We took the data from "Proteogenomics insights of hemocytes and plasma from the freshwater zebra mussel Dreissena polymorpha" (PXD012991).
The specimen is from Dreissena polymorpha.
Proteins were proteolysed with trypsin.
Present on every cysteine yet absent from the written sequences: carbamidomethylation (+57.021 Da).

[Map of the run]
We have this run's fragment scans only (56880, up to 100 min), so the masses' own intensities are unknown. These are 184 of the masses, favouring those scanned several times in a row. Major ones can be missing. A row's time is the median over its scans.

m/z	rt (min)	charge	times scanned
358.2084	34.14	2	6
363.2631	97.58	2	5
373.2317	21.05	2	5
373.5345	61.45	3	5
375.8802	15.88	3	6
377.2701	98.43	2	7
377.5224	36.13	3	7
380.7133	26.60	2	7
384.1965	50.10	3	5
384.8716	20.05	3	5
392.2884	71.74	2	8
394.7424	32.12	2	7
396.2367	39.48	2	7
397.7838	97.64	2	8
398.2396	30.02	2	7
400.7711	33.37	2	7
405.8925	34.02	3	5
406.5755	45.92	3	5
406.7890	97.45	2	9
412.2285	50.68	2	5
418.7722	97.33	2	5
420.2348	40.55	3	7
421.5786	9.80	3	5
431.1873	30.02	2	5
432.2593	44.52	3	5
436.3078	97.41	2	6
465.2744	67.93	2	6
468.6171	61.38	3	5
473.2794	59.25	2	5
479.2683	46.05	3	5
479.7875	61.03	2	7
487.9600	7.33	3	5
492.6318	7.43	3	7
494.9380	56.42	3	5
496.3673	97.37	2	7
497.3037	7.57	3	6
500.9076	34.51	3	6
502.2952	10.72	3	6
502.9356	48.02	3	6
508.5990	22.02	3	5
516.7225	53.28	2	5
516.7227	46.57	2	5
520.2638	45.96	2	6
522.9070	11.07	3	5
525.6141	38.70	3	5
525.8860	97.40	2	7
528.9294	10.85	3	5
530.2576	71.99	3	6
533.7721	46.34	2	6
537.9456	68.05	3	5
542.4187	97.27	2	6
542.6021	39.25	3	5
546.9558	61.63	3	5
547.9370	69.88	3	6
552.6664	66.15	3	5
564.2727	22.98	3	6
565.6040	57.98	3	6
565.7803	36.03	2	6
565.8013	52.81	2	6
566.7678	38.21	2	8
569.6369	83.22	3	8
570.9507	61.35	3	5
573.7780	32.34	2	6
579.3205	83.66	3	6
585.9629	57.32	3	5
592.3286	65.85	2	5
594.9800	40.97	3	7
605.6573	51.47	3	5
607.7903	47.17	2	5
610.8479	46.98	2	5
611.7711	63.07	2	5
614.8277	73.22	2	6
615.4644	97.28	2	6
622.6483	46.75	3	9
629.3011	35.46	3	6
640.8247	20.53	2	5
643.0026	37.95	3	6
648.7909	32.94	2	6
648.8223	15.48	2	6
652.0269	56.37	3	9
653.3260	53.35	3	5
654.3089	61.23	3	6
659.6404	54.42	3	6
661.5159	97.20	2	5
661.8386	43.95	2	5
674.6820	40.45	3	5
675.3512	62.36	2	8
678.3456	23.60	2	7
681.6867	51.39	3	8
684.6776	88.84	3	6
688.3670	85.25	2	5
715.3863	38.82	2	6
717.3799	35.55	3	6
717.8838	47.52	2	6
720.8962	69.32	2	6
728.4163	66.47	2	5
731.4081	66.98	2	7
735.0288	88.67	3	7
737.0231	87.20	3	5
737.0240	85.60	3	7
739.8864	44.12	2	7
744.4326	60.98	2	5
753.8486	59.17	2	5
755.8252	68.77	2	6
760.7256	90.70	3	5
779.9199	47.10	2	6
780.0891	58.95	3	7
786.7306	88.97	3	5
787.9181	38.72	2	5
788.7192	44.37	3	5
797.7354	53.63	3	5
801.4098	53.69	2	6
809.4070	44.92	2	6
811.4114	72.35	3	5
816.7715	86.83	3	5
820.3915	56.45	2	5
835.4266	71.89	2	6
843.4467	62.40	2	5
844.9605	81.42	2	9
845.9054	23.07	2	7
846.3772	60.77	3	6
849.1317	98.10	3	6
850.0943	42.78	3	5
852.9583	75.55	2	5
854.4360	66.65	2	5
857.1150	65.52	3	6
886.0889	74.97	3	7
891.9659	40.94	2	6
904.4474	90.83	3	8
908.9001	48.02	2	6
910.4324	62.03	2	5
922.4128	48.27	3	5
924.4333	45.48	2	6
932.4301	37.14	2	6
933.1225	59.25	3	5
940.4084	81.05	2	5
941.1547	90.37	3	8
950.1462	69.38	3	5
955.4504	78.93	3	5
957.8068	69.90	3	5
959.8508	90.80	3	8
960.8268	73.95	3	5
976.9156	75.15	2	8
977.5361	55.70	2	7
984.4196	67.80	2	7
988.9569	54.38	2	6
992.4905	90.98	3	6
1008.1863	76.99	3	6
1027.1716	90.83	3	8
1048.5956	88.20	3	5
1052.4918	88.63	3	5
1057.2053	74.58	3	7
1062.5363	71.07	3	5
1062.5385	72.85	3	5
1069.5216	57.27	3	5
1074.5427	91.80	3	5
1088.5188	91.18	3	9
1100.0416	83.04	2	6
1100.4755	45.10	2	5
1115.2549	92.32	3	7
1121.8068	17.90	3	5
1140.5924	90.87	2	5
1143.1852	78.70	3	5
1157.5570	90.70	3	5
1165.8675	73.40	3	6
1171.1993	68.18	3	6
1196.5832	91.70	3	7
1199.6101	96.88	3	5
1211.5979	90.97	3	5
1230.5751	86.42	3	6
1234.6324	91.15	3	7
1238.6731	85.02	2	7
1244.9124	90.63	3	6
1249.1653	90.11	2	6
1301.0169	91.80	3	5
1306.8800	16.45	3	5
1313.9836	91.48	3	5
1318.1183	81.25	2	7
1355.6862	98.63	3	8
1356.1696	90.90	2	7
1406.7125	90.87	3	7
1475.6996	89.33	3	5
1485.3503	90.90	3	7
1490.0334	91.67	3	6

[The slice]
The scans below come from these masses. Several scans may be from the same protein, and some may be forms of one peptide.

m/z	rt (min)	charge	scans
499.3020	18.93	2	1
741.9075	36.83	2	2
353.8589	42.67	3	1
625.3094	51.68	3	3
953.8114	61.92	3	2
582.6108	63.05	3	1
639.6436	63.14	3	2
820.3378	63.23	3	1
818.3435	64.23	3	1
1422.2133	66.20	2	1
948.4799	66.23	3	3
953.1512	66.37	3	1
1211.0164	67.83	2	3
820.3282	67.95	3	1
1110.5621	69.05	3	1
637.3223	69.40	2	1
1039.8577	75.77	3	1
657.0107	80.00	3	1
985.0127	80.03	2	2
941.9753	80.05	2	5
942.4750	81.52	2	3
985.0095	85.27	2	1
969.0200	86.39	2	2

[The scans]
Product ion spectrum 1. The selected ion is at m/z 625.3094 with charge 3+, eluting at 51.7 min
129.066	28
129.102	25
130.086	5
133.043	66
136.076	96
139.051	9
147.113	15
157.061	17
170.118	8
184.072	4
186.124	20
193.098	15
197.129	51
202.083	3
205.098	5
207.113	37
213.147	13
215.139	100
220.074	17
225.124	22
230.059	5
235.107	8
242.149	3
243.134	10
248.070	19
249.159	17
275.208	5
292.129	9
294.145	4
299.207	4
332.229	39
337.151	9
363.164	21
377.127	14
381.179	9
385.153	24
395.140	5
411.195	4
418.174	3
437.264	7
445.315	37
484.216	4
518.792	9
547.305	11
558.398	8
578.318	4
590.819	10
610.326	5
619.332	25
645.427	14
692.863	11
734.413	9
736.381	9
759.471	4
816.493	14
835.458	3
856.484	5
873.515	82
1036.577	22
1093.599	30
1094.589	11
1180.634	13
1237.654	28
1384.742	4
Candidates, best first:
#1 EICSFGSGYGGNSILGKK - 70%
#2 EICSFGSGYGGNSLLGKK - 25%
Source protein: phosphoenolpyruvate carboxykinase (GTP) (DPMN_174514, A0A9D4E6I1)
Fragment annotation under the best match:
147.113  y1
275.208  y2
332.229  y3
445.315  y4
558.398  y5
645.427  y6
759.471  y7
816.493  y8
873.515  y9
437.264  y9++
1036.577  y10
518.792  y10++
1093.599  y11
547.305  y11++
1180.634  y12
590.819  y12++
1237.654  y13
619.332  y13++
692.863  y14++
736.381  y15++
243.134  b2
129.102  y1-H2O
130.086  y1-NH3
856.484  y9-NH3
610.326  y13-H2O++
225.124  b2-H2O
385.153  b3-H2O
215.139  a2
184.072  internal NS-H2O
186.124  internal GK
202.083  internal NS
205.098  internal FG
207.113  internal SF-CO
220.074  internal CS-CO
230.059  internal CS-H2O
235.107  internal SF
248.070  internal CS
292.129  internal SFG
299.207  internal LGK
377.127  internal CSF-H2O
395.140  internal CSF
133.043  immonium C(cam)
136.076  immonium Y

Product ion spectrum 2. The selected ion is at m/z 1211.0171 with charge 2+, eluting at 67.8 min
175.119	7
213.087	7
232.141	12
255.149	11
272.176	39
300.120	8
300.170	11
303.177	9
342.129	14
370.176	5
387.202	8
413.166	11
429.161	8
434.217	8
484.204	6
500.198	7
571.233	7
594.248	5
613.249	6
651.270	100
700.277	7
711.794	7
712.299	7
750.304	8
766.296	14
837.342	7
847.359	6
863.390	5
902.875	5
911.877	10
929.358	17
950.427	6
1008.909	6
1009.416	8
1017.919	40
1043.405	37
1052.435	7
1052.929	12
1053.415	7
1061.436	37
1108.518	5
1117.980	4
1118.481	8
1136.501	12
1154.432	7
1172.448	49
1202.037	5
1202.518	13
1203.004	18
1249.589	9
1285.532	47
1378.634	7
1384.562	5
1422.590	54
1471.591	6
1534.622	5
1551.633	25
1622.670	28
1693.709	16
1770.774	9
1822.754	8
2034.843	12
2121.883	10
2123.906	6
Candidates, best first:
#1 WISPDEAAEHLENYDGCMAGR - 99%
Source protein: phosphoenolpyruvate carboxykinase (GTP) (DPMN_174514, A0A9D4E6I1)
Fragment annotation:
175.119  y1
232.141  y2
303.177  y3
434.217  y4
594.248  y5
651.270  y6
766.296  y7
929.358  y8
1043.405  y9
1172.448  y10
1285.532  y11
1422.590  y12
711.794  y12++
1551.633  y13
1622.670  y14
1693.709  y15
847.359  y15++
1822.754  y16
911.877  y16++
2034.843  y18
1017.919  y18++
2121.883  y19
1061.436  y19++
1117.980  y20++
300.170  b2
387.202  b3
1136.501  b10
1249.589  b11
1378.634  b12
1770.774  b15
1154.432  y10-H2O
1534.622  y13-NH3
902.875  y16-H2O++
1008.909  y18-H2O++
1009.416  y18-NH3++
1052.435  y19-H2O++
1052.929  y19-NH3++
1118.481  b10-H2O
272.176  a2
1202.518  p-NH3++
213.087  internal PD
300.120  internal SPD
342.129  internal PDE
413.166  internal PDEA
429.161  internal SPDE
484.204  internal PDEAA
613.249  internal PDEAAE
712.299  y12++ isotope

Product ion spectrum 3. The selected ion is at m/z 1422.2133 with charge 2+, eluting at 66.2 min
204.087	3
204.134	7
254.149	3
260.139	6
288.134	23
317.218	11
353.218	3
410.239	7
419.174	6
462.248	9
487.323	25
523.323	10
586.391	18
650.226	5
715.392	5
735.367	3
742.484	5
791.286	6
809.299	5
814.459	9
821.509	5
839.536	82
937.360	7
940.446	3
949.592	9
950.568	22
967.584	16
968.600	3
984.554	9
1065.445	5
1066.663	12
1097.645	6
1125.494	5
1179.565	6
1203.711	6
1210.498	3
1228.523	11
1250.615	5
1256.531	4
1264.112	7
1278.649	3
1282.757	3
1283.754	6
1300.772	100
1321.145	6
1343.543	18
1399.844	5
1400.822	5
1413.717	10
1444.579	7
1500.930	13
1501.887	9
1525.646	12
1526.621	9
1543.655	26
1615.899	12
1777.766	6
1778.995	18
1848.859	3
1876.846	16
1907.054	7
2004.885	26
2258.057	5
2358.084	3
Candidates, best first:
#1 TWMCTEQKYDTVPHVQPGVVGILGK - 99%
Source protein: phosphoenolpyruvate carboxykinase (GTP) (DPMN_174514, A0A9D4E6I1)
Fragment annotation:
204.134  y2
317.218  y3
487.323  y5
586.391  y6
742.484  y8
839.536  y9
967.584  y10
1066.663  y11
1203.711  y12
1300.772  y13
1399.844  y14
1615.899  y16
1778.995  y17
1907.054  y18
1278.649  y23++
288.134  b2
419.174  b3
809.299  b6
937.360  b7
1065.445  b8
1228.523  b9
1343.543  b10
1444.579  b11
1543.655  b12
1777.766  b14
1876.846  b15
2004.885  b16
2258.057  b19
1264.112  b22++
950.568  y10-NH3
1283.754  y13-NH3
791.286  b6-H2O
1210.498  b9-H2O
1525.646  b12-H2O
1526.621  b12-NH3
260.139  a2
1413.717  p-NH3++
254.149  internal PGV
353.218  internal PGVV
410.239  internal PGVVG
462.248  internal PHVQ
523.323  internal PGVVGI

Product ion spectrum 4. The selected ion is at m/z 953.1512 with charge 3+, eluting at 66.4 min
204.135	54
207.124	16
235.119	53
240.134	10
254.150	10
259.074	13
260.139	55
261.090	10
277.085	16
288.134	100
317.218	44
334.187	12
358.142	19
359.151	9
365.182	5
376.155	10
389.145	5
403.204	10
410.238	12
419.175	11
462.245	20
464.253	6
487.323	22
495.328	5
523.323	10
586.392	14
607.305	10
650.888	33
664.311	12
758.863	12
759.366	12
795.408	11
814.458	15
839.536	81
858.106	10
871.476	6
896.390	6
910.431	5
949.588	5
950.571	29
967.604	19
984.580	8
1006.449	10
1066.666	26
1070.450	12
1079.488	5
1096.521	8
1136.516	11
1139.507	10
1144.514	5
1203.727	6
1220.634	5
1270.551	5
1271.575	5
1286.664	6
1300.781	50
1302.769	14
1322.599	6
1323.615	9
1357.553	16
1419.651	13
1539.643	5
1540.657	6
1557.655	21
Candidates, best first:
#1 TWMCTEQKYD[Methyl]TVPHVQPGVVGILGK - 45%
#2 TWMCTE[Methyl]QKYDTVPHVQPGVVGILGK - 30%
#3 TWMCTEQK[Methyl]YDTVPHVQPGVVGILGK - 15%
Source protein: phosphoenolpyruvate carboxykinase (GTP) (DPMN_174514, A0A9D4E6I1)
Fragment annotation under the best match:
204.135  y2
317.218  y3
487.323  y5
586.392  y6
839.536  y9
967.604  y10
1066.666  y11
1203.727  y12
1300.781  y13
650.888  y13++
288.134  b2
419.175  b3
1357.553  b10
1557.655  b12
896.390  b14++
1136.516  b19++
950.571  y10-NH3
1539.643  b12-H2O
1540.657  b12-NH3
260.139  a2
207.124  internal PH-CO
235.119  internal PH
254.150  internal PGV
334.187  internal VPH
410.238  internal PGVVG
462.245  internal PHVQ
523.323  internal PGVVGI

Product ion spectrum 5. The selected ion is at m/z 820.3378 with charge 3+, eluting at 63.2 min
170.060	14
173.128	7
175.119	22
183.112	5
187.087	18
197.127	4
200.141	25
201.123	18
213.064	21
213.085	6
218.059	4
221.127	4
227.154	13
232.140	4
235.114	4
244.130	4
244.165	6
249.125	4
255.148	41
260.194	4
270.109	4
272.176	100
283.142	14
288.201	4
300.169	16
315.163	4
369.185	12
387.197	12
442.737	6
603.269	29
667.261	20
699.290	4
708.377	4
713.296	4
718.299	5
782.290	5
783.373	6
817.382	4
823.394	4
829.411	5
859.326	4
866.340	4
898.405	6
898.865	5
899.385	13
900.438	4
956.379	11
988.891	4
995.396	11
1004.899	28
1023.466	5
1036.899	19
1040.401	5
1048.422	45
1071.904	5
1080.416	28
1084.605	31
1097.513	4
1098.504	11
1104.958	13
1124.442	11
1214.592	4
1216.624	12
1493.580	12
Candidates, best first:
#1 WISPDEAAEHLENYDGCM[Oxidation]AGR with a sodium ion in place of a proton (+21.982 Da) (unlocalised) - 40%
Source protein: phosphoenolpyruvate carboxykinase (GTP) (DPMN_174514, A0A9D4E6I1), if the peptide is right
Fragment annotation:
175.119  y1
232.140  y2
667.261  y6
782.290  y7
866.340  y15++
1036.899  y18++
1080.416  y19++
300.169  b2
387.197  b3
995.396  y9-CH4SO
1124.442  y10-CH4SO
1004.899  y18-CH4SO++
1048.422  y19-CH4SO++
1071.904  y19-NH3++
272.176  a2

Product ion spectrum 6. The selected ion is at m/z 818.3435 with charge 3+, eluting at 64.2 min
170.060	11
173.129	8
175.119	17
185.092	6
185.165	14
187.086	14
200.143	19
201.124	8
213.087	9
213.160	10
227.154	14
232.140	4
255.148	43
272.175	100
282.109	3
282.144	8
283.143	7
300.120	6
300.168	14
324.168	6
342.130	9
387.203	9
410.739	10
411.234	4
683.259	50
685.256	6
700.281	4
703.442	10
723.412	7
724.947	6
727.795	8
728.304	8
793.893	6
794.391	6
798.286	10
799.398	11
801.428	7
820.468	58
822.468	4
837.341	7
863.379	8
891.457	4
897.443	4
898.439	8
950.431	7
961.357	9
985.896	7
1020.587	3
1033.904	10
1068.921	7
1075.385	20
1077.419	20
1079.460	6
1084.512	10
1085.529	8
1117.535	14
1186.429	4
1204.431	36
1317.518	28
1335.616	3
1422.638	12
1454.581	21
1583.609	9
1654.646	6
Against scan 2, this peptide measures about 31.99 Da heavier. Recurring here: that scan's b2, b3, y1 and y2. Shifted by that mass: scan 2's y6 to 683.259, y7 to 798.286, y8 to 961.357, y9 to 1075.385, y10 to 1204.431.
Candidates, best first:
#1 WISPDEAAEHLENYDGCM[Dioxidation]AGR - 90%
Source protein: phosphoenolpyruvate carboxykinase (GTP) (DPMN_174514, A0A9D4E6I1)
Fragment annotation:
175.119  y1
232.140  y2
683.259  y6
342.130  y6++
798.286  y7
961.357  y8
1075.385  y9
1204.431  y10
1317.518  y11
1454.581  y12
727.795  y12++
1583.609  y13
1654.646  y14
1033.904  y18++
1077.419  y19++
300.168  b2
387.203  b3
1186.429  y10-H2O
1068.921  y19-NH3++
985.896  b17-NH3++
272.175  a2
173.129  internal IS-CO
185.092  internal SP
201.124  internal IS
213.087  internal PD
282.109  internal SPD-H2O
300.120  internal SPD

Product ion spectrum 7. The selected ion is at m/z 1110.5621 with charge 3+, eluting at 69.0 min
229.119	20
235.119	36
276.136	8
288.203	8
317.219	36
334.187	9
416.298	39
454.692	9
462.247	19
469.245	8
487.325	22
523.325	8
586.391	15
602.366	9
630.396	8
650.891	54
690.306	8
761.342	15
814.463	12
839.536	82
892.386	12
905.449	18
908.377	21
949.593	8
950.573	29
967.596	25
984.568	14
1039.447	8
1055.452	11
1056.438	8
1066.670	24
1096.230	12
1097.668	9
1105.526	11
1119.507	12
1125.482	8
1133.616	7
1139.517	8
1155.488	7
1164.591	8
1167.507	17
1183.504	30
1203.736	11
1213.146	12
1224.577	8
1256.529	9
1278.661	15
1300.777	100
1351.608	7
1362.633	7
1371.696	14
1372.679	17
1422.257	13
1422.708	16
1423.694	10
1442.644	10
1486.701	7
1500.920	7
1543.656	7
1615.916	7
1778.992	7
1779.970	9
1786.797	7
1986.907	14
Compared with scan 3, this peptide measures about 486.25 Da heavier. The peaks in common include scan 3's y9, y10, y11, y12, y13, y16, y17 and y23++.
Candidates, best first:
#1 VESK[Carbamyl]TWMCTEQKYDTVPHVQPGVVGILGK - 90%
Source protein: phosphoenolpyruvate carboxykinase (GTP) (DPMN_174514, A0A9D4E6I1)
Fragment annotation:
317.219  y3
487.325  y5
586.391  y6
839.536  y9
967.596  y10
1066.670  y11
1203.736  y12
602.366  y12++
1300.777  y13
650.891  y13++
1615.916  y16
1778.992  y17
1213.146  y22++
1278.661  y23++
1371.696  y24++
229.119  b2
950.573  y10-NH3
469.245  b4-H2O
235.119  internal PH
334.187  internal VPH
462.247  internal PHVQ
523.325  internal PGVVGI

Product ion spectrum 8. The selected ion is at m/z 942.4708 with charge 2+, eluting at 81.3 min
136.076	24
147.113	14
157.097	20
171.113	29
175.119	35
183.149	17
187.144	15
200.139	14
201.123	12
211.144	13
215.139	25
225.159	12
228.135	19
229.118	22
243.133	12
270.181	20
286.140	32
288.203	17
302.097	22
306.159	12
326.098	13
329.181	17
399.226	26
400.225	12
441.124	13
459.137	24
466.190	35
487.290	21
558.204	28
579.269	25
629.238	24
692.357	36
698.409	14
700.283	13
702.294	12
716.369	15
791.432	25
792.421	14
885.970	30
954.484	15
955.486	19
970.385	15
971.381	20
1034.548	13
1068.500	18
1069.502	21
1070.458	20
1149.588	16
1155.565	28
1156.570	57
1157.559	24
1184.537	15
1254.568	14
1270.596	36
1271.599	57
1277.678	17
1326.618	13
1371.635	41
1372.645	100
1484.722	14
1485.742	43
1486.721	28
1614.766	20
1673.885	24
Candidates, best first:
#1 IGVELTDSNYVLLCMR selected as M+1 - 90%
Source protein: phosphoenolpyruvate carboxykinase (GTP) (DPMN_174514, A0A9D4E6I1)
Fragment annotation:
175.119  y1
306.159  y2
466.190  y3
579.269  y4
692.357  y5
791.432  y6
954.484  y7
1155.565  y9
1270.596  y10
1371.635  y11
1484.722  y12
171.113  b2
270.181  b3
399.226  b4
286.140  internal GVE
136.076  immonium Y
955.486  y7 isotope
1156.570  y9 isotope
1271.599  y10 isotope
1372.645  y11 isotope

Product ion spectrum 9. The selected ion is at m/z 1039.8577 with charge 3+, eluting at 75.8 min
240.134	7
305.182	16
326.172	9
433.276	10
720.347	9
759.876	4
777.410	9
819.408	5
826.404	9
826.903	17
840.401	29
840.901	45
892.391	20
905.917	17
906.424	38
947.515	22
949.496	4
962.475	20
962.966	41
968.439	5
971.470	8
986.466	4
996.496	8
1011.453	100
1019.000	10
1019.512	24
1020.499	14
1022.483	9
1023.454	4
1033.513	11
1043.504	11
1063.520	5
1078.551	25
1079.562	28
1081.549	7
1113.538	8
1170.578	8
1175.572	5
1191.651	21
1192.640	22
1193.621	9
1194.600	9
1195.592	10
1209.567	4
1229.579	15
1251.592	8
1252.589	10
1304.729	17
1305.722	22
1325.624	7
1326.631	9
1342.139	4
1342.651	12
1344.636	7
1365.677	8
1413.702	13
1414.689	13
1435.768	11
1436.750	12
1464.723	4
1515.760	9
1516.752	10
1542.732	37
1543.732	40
Candidates, best first:
#1 IAGCIARDEGWLAEHMLIMGLTNEKTGK selected as M+3 - 99%
Source protein: phosphoenolpyruvate carboxykinase (GTP) (DPMN_174514, A0A9D4E6I1)
Fragment annotation:
305.182  y3
433.276  y4
777.410  y7
947.515  y9
1078.551  y10
1191.651  y11
1304.729  y12
1435.768  y13
986.466  b9
1043.504  b10
1229.579  b11
1342.651  b12
1413.702  b13
1542.732  b14
840.401  b15++
905.917  b16++
962.475  b17++
1019.000  b18++
1325.624  b12-NH3
840.901  b15++ isotope
906.424  b16++ isotope
1079.562  y10 isotope
1305.722  y12 isotope
1326.631  b12-NH3 isotope
1543.732  b14 isotope

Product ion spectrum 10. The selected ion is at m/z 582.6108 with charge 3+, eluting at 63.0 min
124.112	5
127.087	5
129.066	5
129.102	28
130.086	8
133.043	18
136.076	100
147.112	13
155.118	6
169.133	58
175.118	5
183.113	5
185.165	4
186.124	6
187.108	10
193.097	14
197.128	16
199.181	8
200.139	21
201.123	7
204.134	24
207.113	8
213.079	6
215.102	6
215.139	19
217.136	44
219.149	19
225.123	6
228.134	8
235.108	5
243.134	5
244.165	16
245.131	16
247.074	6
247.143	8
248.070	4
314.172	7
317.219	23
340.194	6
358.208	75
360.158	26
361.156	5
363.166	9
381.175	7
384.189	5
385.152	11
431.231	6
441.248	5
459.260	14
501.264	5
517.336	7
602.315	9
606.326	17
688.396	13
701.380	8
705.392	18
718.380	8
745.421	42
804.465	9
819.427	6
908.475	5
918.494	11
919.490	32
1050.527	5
Candidates, best first:
#1 EICSFGSGYGGNSILGK - 70%
#2 EICSFGSGYGGNSLLGK - 25%
Source protein: phosphoenolpyruvate carboxykinase (GTP) (DPMN_174514, A0A9D4E6I1)
Fragment annotation under the best match:
147.112  y1
204.134  y2
317.219  y3
517.336  y5
688.396  y7
745.421  y8
908.475  y9
243.134  b2
129.102  y1-H2O
130.086  y1-NH3
186.124  y2-H2O
187.108  y2-NH3
225.123  b2-H2O
385.152  b3-H2O
215.139  a2
361.156  internal ICS
133.043  immonium C(cam)
136.076  immonium Y

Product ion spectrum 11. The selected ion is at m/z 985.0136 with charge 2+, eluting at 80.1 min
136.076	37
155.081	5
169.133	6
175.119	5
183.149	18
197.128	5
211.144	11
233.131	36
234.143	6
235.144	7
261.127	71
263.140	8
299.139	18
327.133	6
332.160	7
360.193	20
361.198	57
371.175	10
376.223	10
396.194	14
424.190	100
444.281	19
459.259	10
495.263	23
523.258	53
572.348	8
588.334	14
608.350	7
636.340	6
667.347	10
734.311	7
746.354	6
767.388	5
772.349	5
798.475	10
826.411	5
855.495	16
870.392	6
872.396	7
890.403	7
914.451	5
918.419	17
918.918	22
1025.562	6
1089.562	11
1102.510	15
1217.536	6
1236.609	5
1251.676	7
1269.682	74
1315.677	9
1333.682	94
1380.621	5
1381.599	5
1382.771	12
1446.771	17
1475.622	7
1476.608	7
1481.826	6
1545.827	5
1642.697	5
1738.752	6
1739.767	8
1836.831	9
Candidates, best first:
#1 M[Oxidation]LYVIPFSM[Oxidation]GPIGSPLSK - 99%
Source protein: phosphoenolpyruvate carboxykinase (GTP) (DPMN_174514, A0A9D4E6I1)
Fragment annotation:
234.143  y2
444.281  y4
588.334  y6
798.475  y8
855.495  y9
1089.562  y11
1333.682  y13
667.347  y13++
1446.771  y14
1545.827  y15
261.127  b2
424.190  b3
523.258  b4
636.340  b5
1025.562  y11-CH4SO
1269.682  y13-CH4SO
1315.677  y13-H2O
1382.771  y14-CH4SO
1481.826  y15-CH4SO
197.128  b2-CH4SO
360.193  b3-CH4SO
459.259  b4-CH4SO
572.348  b5-CH4SO
233.131  a2
396.194  a3
495.263  a4
608.350  a5
155.081  internal GP
183.149  internal IP-CO
211.144  internal IP
235.144  internal YV-CO
263.140  internal YV
332.160  internal PFS
376.223  internal LYV
136.076  immonium Y

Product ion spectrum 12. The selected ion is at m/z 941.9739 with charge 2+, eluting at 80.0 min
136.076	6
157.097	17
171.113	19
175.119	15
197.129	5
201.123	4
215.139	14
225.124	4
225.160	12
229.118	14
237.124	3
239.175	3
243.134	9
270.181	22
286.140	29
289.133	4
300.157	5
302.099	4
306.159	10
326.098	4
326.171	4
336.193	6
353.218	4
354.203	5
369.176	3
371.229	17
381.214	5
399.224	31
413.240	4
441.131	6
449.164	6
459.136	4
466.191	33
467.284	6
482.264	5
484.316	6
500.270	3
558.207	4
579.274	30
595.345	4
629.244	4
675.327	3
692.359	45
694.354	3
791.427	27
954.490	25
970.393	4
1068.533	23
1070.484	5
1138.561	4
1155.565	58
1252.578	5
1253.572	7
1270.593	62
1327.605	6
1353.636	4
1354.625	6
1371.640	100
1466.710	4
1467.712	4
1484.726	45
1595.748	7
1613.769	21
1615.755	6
Candidates, best first:
#1 IGVELTDSNYVLLCMR - 99%
Source protein: phosphoenolpyruvate carboxykinase (GTP) (DPMN_174514, A0A9D4E6I1)
Fragment annotation:
175.119  y1
306.159  y2
466.191  y3
579.274  y4
692.359  y5
791.427  y6
954.490  y7
1068.533  y8
1155.565  y9
1270.593  y10
1371.640  y11
1484.726  y12
1613.769  y13
171.113  b2
270.181  b3
399.224  b4
289.133  y2-NH3
449.164  y3-NH3
675.327  y5-NH3
1252.578  y10-H2O
1253.572  y10-NH3
1353.636  y11-H2O
1354.625  y11-NH3
1466.710  y12-H2O
1595.748  y13-H2O
381.214  b4-H2O
595.345  b6-H2O
371.229  a4
157.097  internal GV
197.129  internal LT-H2O
201.123  internal VE-CO
215.139  internal LT
225.124  internal EL-H2O
229.118  internal VE
243.134  internal EL
286.140  internal GVE
136.076  immonium Y
1467.712  y12-H2O isotope

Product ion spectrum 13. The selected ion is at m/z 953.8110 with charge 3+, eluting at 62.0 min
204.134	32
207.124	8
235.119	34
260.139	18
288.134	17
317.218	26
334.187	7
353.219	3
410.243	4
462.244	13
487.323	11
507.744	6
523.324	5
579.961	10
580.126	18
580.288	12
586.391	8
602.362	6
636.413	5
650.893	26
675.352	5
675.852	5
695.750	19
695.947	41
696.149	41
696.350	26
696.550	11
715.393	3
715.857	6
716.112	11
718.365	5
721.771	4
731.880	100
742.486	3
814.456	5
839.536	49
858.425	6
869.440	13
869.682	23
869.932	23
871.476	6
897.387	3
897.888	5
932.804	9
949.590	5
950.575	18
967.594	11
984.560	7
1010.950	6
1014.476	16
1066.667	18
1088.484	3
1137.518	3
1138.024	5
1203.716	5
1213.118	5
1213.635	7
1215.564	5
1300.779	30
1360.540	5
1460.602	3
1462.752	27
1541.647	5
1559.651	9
Against scan 3, the neutral mass is about 16.00 Da heavier. The peaks in common include scan 3's y5, y6, y8, y9, y10, y11, y12 and y13. Shifted by that mass: that scan's b11 to 1460.602, b12 to 1559.651.
Candidates, best first:
#1 TWM[Oxidation]CTEQKYDTVPHVQPGVVGILGK - 99%
Source protein: phosphoenolpyruvate carboxykinase (GTP) (DPMN_174514, A0A9D4E6I1)
Fragment annotation:
204.134  y2
317.218  y3
487.323  y5
586.391  y6
742.486  y8
839.536  y9
967.594  y10
1066.667  y11
1203.716  y12
602.362  y12++
1300.779  y13
650.893  y13++
1213.118  y22++
288.134  b2
1460.602  b11
1559.651  b12
897.387  b14++
1010.950  b16++
1137.518  b19++
1215.564  b21++
950.575  y10-NH3
1541.647  b12-H2O
260.139  a2
334.187  internal VPH
353.219  internal PGVV
410.243  internal PGVVG
462.244  internal PHVQ
523.324  internal PGVVGI
897.888  b14++ isotope
1138.024  b19++ isotope

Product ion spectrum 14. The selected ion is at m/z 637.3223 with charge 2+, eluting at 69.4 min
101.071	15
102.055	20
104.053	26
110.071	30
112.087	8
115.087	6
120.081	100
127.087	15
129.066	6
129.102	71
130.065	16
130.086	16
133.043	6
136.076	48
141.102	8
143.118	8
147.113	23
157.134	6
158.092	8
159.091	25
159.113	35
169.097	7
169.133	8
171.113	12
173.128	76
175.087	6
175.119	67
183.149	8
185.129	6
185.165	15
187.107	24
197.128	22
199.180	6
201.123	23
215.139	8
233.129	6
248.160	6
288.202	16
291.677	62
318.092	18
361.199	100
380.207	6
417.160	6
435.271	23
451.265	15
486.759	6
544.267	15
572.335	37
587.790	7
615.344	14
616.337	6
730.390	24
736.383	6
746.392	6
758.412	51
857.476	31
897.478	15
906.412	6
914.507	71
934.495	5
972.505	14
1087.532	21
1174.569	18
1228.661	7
Candidates, best first:
#1 VSN[Deamidated]DVWHFLR - 99%
Source protein: phosphoenolpyruvate carboxykinase (GTP) (DPMN_174514, A0A9D4E6I1)
Fragment annotation:
175.119  y1
288.202  y2
435.271  y3
572.335  y4
758.412  y5
857.476  y6
972.505  y7
486.759  y7++
1087.532  y8
544.267  y8++
1174.569  y9
587.790  y9++
187.107  b2
417.160  b4
158.092  y1-NH3
169.097  b2-H2O
159.113  a2
318.092  internal SN[Deamidated]D
110.071  immonium H
112.087  immonium R-NH3
120.081  immonium F
159.091  immonium W

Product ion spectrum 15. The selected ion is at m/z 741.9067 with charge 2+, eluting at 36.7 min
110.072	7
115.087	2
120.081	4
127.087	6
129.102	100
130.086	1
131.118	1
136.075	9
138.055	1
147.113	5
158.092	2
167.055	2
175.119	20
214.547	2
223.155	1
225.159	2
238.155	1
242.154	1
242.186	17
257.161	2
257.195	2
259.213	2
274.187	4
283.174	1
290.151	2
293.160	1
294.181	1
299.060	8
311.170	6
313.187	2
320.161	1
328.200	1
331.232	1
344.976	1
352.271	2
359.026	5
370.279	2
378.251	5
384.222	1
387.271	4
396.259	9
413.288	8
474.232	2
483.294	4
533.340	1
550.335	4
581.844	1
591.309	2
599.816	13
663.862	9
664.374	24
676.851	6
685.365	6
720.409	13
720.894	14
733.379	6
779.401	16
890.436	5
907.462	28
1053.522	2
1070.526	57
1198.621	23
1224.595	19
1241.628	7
Candidates, best first:
#1 LKK[Carbamyl]YQDNYIVR - 85%
Source protein: phosphoenolpyruvate carboxykinase (GTP) (DPMN_174514, A0A9D4E6I1)
Fragment annotation:
175.119  y1
274.187  y2
387.271  y3
550.335  y4
664.374  y5
779.401  y6
907.462  y7
1070.526  y8
1241.628  y9
685.365  y10++
242.186  b2
413.288  b3
158.092  y1-NH3
257.161  y2-NH3
890.436  y7-NH3
1224.595  y9-NH3
676.851  y10-NH3++
225.159  b2-NH3
396.259  b3-NH3
136.075  immonium Y

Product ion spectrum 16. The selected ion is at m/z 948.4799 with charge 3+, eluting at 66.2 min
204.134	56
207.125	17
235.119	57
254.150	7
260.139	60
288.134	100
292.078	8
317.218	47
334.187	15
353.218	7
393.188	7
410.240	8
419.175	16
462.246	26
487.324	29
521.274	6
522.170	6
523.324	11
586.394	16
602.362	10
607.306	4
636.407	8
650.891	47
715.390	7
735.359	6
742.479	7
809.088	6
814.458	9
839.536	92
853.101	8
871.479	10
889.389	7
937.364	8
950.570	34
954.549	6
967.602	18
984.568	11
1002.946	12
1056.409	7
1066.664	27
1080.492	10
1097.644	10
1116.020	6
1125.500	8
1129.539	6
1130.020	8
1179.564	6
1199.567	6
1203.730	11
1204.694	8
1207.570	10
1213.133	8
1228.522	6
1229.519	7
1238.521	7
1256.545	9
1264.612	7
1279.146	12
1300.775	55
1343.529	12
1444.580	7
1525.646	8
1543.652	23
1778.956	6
The same neutral mass as scan 3, in a different charge state and at about the same time. The peaks in common include that scan's y5, y6, y8, y9, y10, y11, y12 and y13.
Candidates, best first:
#1 TWMCTEQKYDTVPHVQPGVVGILGK - 99%
Source protein: phosphoenolpyruvate carboxykinase (GTP) (DPMN_174514, A0A9D4E6I1)
Fragment annotation:
204.134  y2
317.218  y3
487.324  y5
586.394  y6
742.479  y8
839.536  y9
967.602  y10
1066.664  y11
1203.730  y12
602.362  y12++
1300.775  y13
650.891  y13++
1778.956  y17
1213.133  y22++
809.088  y22+++
288.134  b2
419.175  b3
937.364  b7
1228.522  b9
1343.529  b10
1444.580  b11
1543.652  b12
889.389  b14++
1002.946  b16++
1129.539  b19++
1207.570  b21++
950.570  y10-NH3
1525.646  b12-H2O
260.139  a2
207.125  internal PH-CO
235.119  internal PH
254.150  internal PGV
292.078  internal MC
334.187  internal VPH
353.218  internal PGVV
410.240  internal PGVVG
462.246  internal PHVQ
522.170  internal MCTE
523.324  internal PGVVGI
1229.519  b9 isotope

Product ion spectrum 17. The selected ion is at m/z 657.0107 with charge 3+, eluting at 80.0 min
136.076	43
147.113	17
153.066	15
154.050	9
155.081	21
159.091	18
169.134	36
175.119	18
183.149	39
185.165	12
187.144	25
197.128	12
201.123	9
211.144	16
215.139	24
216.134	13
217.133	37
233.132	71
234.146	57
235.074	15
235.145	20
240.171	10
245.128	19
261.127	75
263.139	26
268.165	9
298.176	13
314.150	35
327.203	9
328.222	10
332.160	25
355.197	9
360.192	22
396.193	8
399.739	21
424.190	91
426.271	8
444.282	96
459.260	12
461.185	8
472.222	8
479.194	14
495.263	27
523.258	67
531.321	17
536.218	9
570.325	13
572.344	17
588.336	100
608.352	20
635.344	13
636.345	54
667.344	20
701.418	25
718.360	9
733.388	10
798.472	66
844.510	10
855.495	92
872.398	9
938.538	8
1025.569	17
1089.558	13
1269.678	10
The same neutral mass as scan 11, at another charge and at about the same time. Recurring here: that scan's b5, y2, y4, y6, y8, y9, y11 and y13++.
Candidates, best first:
#1 M[Oxidation]LYVIPFSM[Oxidation]GPIGSPLSK - 99%
Source protein: phosphoenolpyruvate carboxykinase (GTP) (DPMN_174514, A0A9D4E6I1)
Fragment annotation:
147.113  y1
234.146  y2
444.282  y4
588.336  y6
701.418  y7
798.472  y8
399.739  y8++
855.495  y9
1089.558  y11
667.344  y13++
261.127  b2
424.190  b3
523.258  b4
636.345  b5
733.388  b6
216.134  y2-H2O
426.271  y4-H2O
570.325  y6-H2O
1025.569  y11-CH4SO
1269.678  y13-CH4SO
635.344  y13-CH4SO++
197.128  b2-CH4SO
360.192  b3-CH4SO
459.260  b4-CH4SO
572.344  b5-CH4SO
233.132  a2
396.193  a3
495.263  a4
608.352  a5
155.081  internal GP
183.149  internal IP-CO
201.123  internal LS
211.144  internal IP
217.133  internal PF-CO
235.074  internal SM[Oxidation]
235.145  internal YV-CO
245.128  internal PF
263.139  internal YV
268.165  internal GPI
298.176  internal SPL
314.150  internal PFS-H2O
332.160  internal PFS
355.197  internal PIGS
479.194  internal PFSM[Oxidation]
536.218  internal PFSM[Oxidation]G
136.076  immonium Y

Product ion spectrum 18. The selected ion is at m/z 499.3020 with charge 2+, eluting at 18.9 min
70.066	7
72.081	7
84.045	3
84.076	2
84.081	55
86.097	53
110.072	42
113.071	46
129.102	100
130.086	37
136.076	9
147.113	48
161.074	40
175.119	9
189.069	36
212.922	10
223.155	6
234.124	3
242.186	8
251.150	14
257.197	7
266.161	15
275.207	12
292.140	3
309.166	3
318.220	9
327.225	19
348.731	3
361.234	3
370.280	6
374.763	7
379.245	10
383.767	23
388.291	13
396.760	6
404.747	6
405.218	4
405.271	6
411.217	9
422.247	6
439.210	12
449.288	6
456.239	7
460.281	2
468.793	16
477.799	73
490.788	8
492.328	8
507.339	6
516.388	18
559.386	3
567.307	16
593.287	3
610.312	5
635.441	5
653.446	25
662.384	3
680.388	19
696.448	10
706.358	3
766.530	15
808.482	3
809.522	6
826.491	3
Candidates, best first:
#1 [Carbamyl]-GMLHKLKK - 70%
Source protein: phosphoenolpyruvate carboxykinase (GTP) (DPMN_174514, A0A9D4E6I1), if the peptide is right
Fragment annotation:
147.113  y1
275.207  y2
388.291  y3
516.388  y4
653.446  y5
327.225  y5++
766.530  y6
383.767  y6++
449.288  y7++
610.312  b5
129.102  y1-H2O
130.086  y1-NH3
257.197  y2-H2O
370.280  y3-H2O
593.287  b5-NH3
490.788  p-NH3++
379.245  internal LHK
492.328  internal LHKL
507.339  internal HKLK
84.081  immonium K-NH3
86.097  immonium L/I
110.072  immonium H

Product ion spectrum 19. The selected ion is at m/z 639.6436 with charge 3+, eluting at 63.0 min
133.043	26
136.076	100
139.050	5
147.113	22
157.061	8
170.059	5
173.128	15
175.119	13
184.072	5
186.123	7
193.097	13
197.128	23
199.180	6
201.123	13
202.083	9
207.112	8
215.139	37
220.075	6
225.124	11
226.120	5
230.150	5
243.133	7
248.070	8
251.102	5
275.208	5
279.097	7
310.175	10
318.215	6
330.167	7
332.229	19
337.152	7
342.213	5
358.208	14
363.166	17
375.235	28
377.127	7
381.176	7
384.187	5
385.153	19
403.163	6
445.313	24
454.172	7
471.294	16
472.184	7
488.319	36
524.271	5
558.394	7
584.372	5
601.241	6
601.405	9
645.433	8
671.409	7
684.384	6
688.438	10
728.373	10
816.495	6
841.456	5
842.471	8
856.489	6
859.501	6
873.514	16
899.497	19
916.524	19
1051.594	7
Candidates, best first:
#1 EICSFGSGYGGNSILGK[Carbamyl]K - 75%
#2 EICSFGSGYGGNSLLGK[Carbamyl]K - 15%
Source protein: phosphoenolpyruvate carboxykinase (GTP) (DPMN_174514, A0A9D4E6I1)
Fragment annotation under the best match:
147.113  y1
318.215  y2
375.235  y3
488.319  y4
601.405  y5
688.438  y6
859.501  y8
916.524  y9
243.133  b2
403.163  b3
358.208  y3-NH3
471.294  y4-NH3
584.372  y5-NH3
671.409  y6-NH3
842.471  y8-NH3
899.497  y9-NH3
225.124  b2-H2O
385.153  b3-H2O
472.184  b4-H2O
215.139  a2
173.128  internal SI-CO
184.072  internal NS-H2O
201.123  internal SI
202.083  internal NS
220.075  internal CS-CO
248.070  internal CS
342.213  internal LGK[Carbamyl]
133.043  immonium C(cam)
136.076  immonium Y

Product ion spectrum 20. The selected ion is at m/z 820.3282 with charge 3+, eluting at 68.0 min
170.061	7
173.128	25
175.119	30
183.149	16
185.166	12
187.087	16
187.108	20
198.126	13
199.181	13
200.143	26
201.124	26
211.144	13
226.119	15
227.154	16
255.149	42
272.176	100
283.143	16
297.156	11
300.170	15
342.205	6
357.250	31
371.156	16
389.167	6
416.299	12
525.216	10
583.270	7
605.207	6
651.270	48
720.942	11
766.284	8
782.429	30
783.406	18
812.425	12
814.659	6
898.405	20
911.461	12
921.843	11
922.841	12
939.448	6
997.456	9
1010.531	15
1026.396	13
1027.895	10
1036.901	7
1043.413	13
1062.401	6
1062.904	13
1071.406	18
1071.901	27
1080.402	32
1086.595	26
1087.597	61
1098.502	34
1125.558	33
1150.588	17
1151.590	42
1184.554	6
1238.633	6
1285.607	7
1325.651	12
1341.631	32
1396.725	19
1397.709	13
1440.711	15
Candidates, best first:
#1 WISPDEAAEHLENYDGCMAGR with a calcium ion in place of two protons (+37.947 Da); the site is not settled - 40%
Source protein: phosphoenolpyruvate carboxykinase (GTP) (DPMN_174514, A0A9D4E6I1), if the peptide is right
Fragment annotation:
175.119  y1
651.270  y6
1043.413  y9
1036.901  y18++
1080.402  y19++
300.170  b2
766.284  b6
1026.396  y9-NH3
1027.895  y18-H2O++
1071.406  y19-H2O++
1071.901  y19-NH3++
272.176  a2
814.659  p-NH3+++

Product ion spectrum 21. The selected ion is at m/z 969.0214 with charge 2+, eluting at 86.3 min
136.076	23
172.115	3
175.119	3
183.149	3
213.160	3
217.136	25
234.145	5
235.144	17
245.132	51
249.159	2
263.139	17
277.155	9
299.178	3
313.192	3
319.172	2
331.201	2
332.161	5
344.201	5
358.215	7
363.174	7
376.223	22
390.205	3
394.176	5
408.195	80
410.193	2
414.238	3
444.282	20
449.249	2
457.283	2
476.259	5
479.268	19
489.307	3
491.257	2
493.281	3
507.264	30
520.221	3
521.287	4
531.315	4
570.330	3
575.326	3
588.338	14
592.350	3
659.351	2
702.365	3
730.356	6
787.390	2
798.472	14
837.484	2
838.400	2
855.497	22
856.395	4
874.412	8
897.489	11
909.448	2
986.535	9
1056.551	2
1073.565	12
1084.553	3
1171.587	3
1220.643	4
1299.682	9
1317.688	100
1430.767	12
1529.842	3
Compared with scan 17, this peptide measures about 31.98 Da lighter. Shared peaks include scan 17's y2, y4, y6, y8 and y9.
Candidates, best first:
#1 MLYVIPFSMGPIGSPLSK - 99%
Source protein: phosphoenolpyruvate carboxykinase (GTP) (DPMN_174514, A0A9D4E6I1)
Fragment annotation:
234.145  y2
444.282  y4
531.315  y5
588.338  y6
798.472  y8
855.497  y9
986.535  y10
1073.565  y11
1220.643  y12
1317.688  y13
659.351  y13++
1430.767  y14
1529.842  y15
245.132  b2
408.195  b3
507.264  b4
570.330  y6-H2O
837.484  y9-H2O
1056.551  y11-NH3
1299.682  y13-H2O
217.136  a2
479.268  a4
213.160  internal VI
235.144  internal YV-CO
249.159  internal LY-CO
263.139  internal YV
277.155  internal LY
332.161  internal PFS
358.215  internal IPF
376.223  internal LYV
457.283  internal VIPF
489.307  internal LYVI
520.221  internal PFSMG
136.076  immonium Y

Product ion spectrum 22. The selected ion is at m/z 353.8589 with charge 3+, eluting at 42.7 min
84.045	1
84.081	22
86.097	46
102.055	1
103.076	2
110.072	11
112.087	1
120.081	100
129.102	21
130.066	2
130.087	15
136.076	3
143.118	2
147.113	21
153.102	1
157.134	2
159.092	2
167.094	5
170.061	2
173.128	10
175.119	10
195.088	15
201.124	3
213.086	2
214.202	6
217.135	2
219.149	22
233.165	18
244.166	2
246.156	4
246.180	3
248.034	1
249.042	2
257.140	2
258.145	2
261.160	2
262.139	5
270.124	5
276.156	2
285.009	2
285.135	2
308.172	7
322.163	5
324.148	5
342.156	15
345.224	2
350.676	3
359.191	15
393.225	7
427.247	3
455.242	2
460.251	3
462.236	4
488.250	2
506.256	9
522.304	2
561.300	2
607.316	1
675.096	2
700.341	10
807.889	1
Candidates, best first:
#1 VFIGHFPDK - 99%
Source protein: phosphoenolpyruvate carboxykinase (GTP) (DPMN_174514, A0A9D4E6I1)
Fragment annotation:
147.113  y1
262.139  y2
359.191  y3
506.256  y4
322.163  y5++
700.341  y6
350.676  y6++
129.102  y1-H2O
130.087  y1-NH3
488.250  y4-H2O
219.149  a2
167.094  internal GH-CO
195.088  internal GH
213.086  internal PD
233.165  internal FI-CO
257.140  internal HF-CO
261.160  internal FI
285.135  internal HF
308.172  internal IGH
342.156  internal GHF
455.242  internal FIGH
84.081  immonium K-NH3
86.097  immonium L/I
110.072  immonium H
120.081  immonium F

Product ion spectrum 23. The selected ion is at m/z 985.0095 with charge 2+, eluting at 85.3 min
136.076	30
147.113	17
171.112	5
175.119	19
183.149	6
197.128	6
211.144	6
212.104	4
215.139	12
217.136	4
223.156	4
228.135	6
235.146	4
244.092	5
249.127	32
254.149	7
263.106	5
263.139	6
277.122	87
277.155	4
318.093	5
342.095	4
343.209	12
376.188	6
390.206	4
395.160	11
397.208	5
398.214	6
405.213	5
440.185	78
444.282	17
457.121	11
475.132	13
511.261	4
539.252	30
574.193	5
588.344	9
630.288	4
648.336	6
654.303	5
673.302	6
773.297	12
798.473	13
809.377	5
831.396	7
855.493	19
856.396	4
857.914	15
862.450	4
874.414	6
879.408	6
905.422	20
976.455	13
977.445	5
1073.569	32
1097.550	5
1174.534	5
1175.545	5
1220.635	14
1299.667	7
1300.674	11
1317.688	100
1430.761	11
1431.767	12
Against scan 21, this peptide measures about 31.98 Da heavier. Shared peaks include that scan's y4, y8, y9, y11, y12, y13 and y14. Moved by the same mass: that scan's b4 to 539.252.
Candidates, best first:
#1 M[Dioxidation]LYVIPFSMGPIGSPLSK - 85%
Source protein: phosphoenolpyruvate carboxykinase (GTP) (DPMN_174514, A0A9D4E6I1)
Fragment annotation:
147.113  y1
444.282  y4
798.473  y8
855.493  y9
1073.569  y11
1220.635  y12
1317.688  y13
1430.761  y14
277.122  b2
440.185  b3
539.252  b4
1299.667  y13-H2O
249.127  a2
511.261  a4
171.112  internal IG
183.149  internal IP-CO
211.144  internal IP
235.146  internal YV-CO
263.139  internal YV
277.155  internal LY
136.076  immonium Y
1300.674  y13-H2O isotope
1431.767  y14 isotope

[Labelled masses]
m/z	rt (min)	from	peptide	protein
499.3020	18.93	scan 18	[Carbamyl]-GMLHKLKK (uncertain)	phosphoenolpyruvate carboxykinase (GTP) (A0A9D4E6I1), if the peptide is right
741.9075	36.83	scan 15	LKK[Carbamyl]YQDNYIVR	phosphoenolpyruvate carboxykinase (GTP) (A0A9D4E6I1)
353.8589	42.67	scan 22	VFIGHFPDK	phosphoenolpyruvate carboxykinase (GTP) (A0A9D4E6I1)
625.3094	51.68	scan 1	EICSFGSGYGGNSILGKK (I or L uncertain)	phosphoenolpyruvate carboxykinase (GTP) (A0A9D4E6I1)
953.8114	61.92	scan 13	TWM[Oxidation]CTEQKYDTVPHVQPGVVGILGK	phosphoenolpyruvate carboxykinase (GTP) (A0A9D4E6I1)
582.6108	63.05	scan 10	EICSFGSGYGGNSILGK (I or L uncertain)	phosphoenolpyruvate carboxykinase (GTP) (A0A9D4E6I1)
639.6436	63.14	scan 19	EICSFGSGYGGNSILGK[Carbamyl]K (I or L uncertain)	phosphoenolpyruvate carboxykinase (GTP) (A0A9D4E6I1)
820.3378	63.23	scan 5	WISPDEAAEHLENYDGCM[Oxidation]AGR, carrying a sodium ion in place of a proton (+21.982 Da) at an undetermined site (only a guess)	phosphoenolpyruvate carboxykinase (GTP) (A0A9D4E6I1), if the peptide is right
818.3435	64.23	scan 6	WISPDEAAEHLENYDGCM[Dioxidation]AGR	phosphoenolpyruvate carboxykinase (GTP) (A0A9D4E6I1)
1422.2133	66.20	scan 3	TWMCTEQKYDTVPHVQPGVVGILGK	phosphoenolpyruvate carboxykinase (GTP) (A0A9D4E6I1)
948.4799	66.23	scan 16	TWMCTEQKYDTVPHVQPGVVGILGK	phosphoenolpyruvate carboxykinase (GTP) (A0A9D4E6I1)
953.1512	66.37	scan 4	TWMCTEQKYD[Methyl]TVPHVQPGVVGILGK (site uncertain)	phosphoenolpyruvate carboxykinase (GTP) (A0A9D4E6I1)
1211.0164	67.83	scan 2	WISPDEAAEHLENYDGCMAGR	phosphoenolpyruvate carboxykinase (GTP) (A0A9D4E6I1)
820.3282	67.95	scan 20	WISPDEAAEHLENYDGCMAGR and a calcium ion in place of two protons (+37.947 Da), position not fixed by the fragments (only a guess)	phosphoenolpyruvate carboxykinase (GTP) (A0A9D4E6I1), if the peptide is right
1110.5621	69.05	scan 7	VESK[Carbamyl]TWMCTEQKYDTVPHVQPGVVGILGK	phosphoenolpyruvate carboxykinase (GTP) (A0A9D4E6I1)
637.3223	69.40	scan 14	VSN[Deamidated]DVWHFLR	phosphoenolpyruvate carboxykinase (GTP) (A0A9D4E6I1)
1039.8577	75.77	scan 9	IAGCIARDEGWLAEHMLIMGLTNEKTGK selected as M+3	phosphoenolpyruvate carboxykinase (GTP) (A0A9D4E6I1)
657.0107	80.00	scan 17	M[Oxidation]LYVIPFSM[Oxidation]GPIGSPLSK	phosphoenolpyruvate carboxykinase (GTP) (A0A9D4E6I1)
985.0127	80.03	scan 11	M[Oxidation]LYVIPFSM[Oxidation]GPIGSPLSK	phosphoenolpyruvate carboxykinase (GTP) (A0A9D4E6I1)
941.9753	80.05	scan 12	IGVELTDSNYVLLCMR	phosphoenolpyruvate carboxykinase (GTP) (A0A9D4E6I1)
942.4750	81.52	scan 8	IGVELTDSNYVLLCMR selected as M+1	phosphoenolpyruvate carboxykinase (GTP) (A0A9D4E6I1)
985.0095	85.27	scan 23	M[Dioxidation]LYVIPFSMGPIGSPLSK	phosphoenolpyruvate carboxykinase (GTP) (A0A9D4E6I1)
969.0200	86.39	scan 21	MLYVIPFSMGPIGSPLSK	phosphoenolpyruvate carboxykinase (GTP) (A0A9D4E6I1)

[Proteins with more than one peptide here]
- Scans 1, 2, 3, 4, 6, 7, 8, 9, 10, 11, 12, 13, 14, 15, 16, 17, 19, 21, 22 and 23: 11 peptides of phosphoenolpyruvate carboxykinase (GTP) (DPMN_174514, A0A9D4E6I1). These scans cover residues 87-97, 106-189, 194-203, 237-245, 247-264 and 270-297 of its 650 residues. Scans 5, 18 and 20 may belong here too.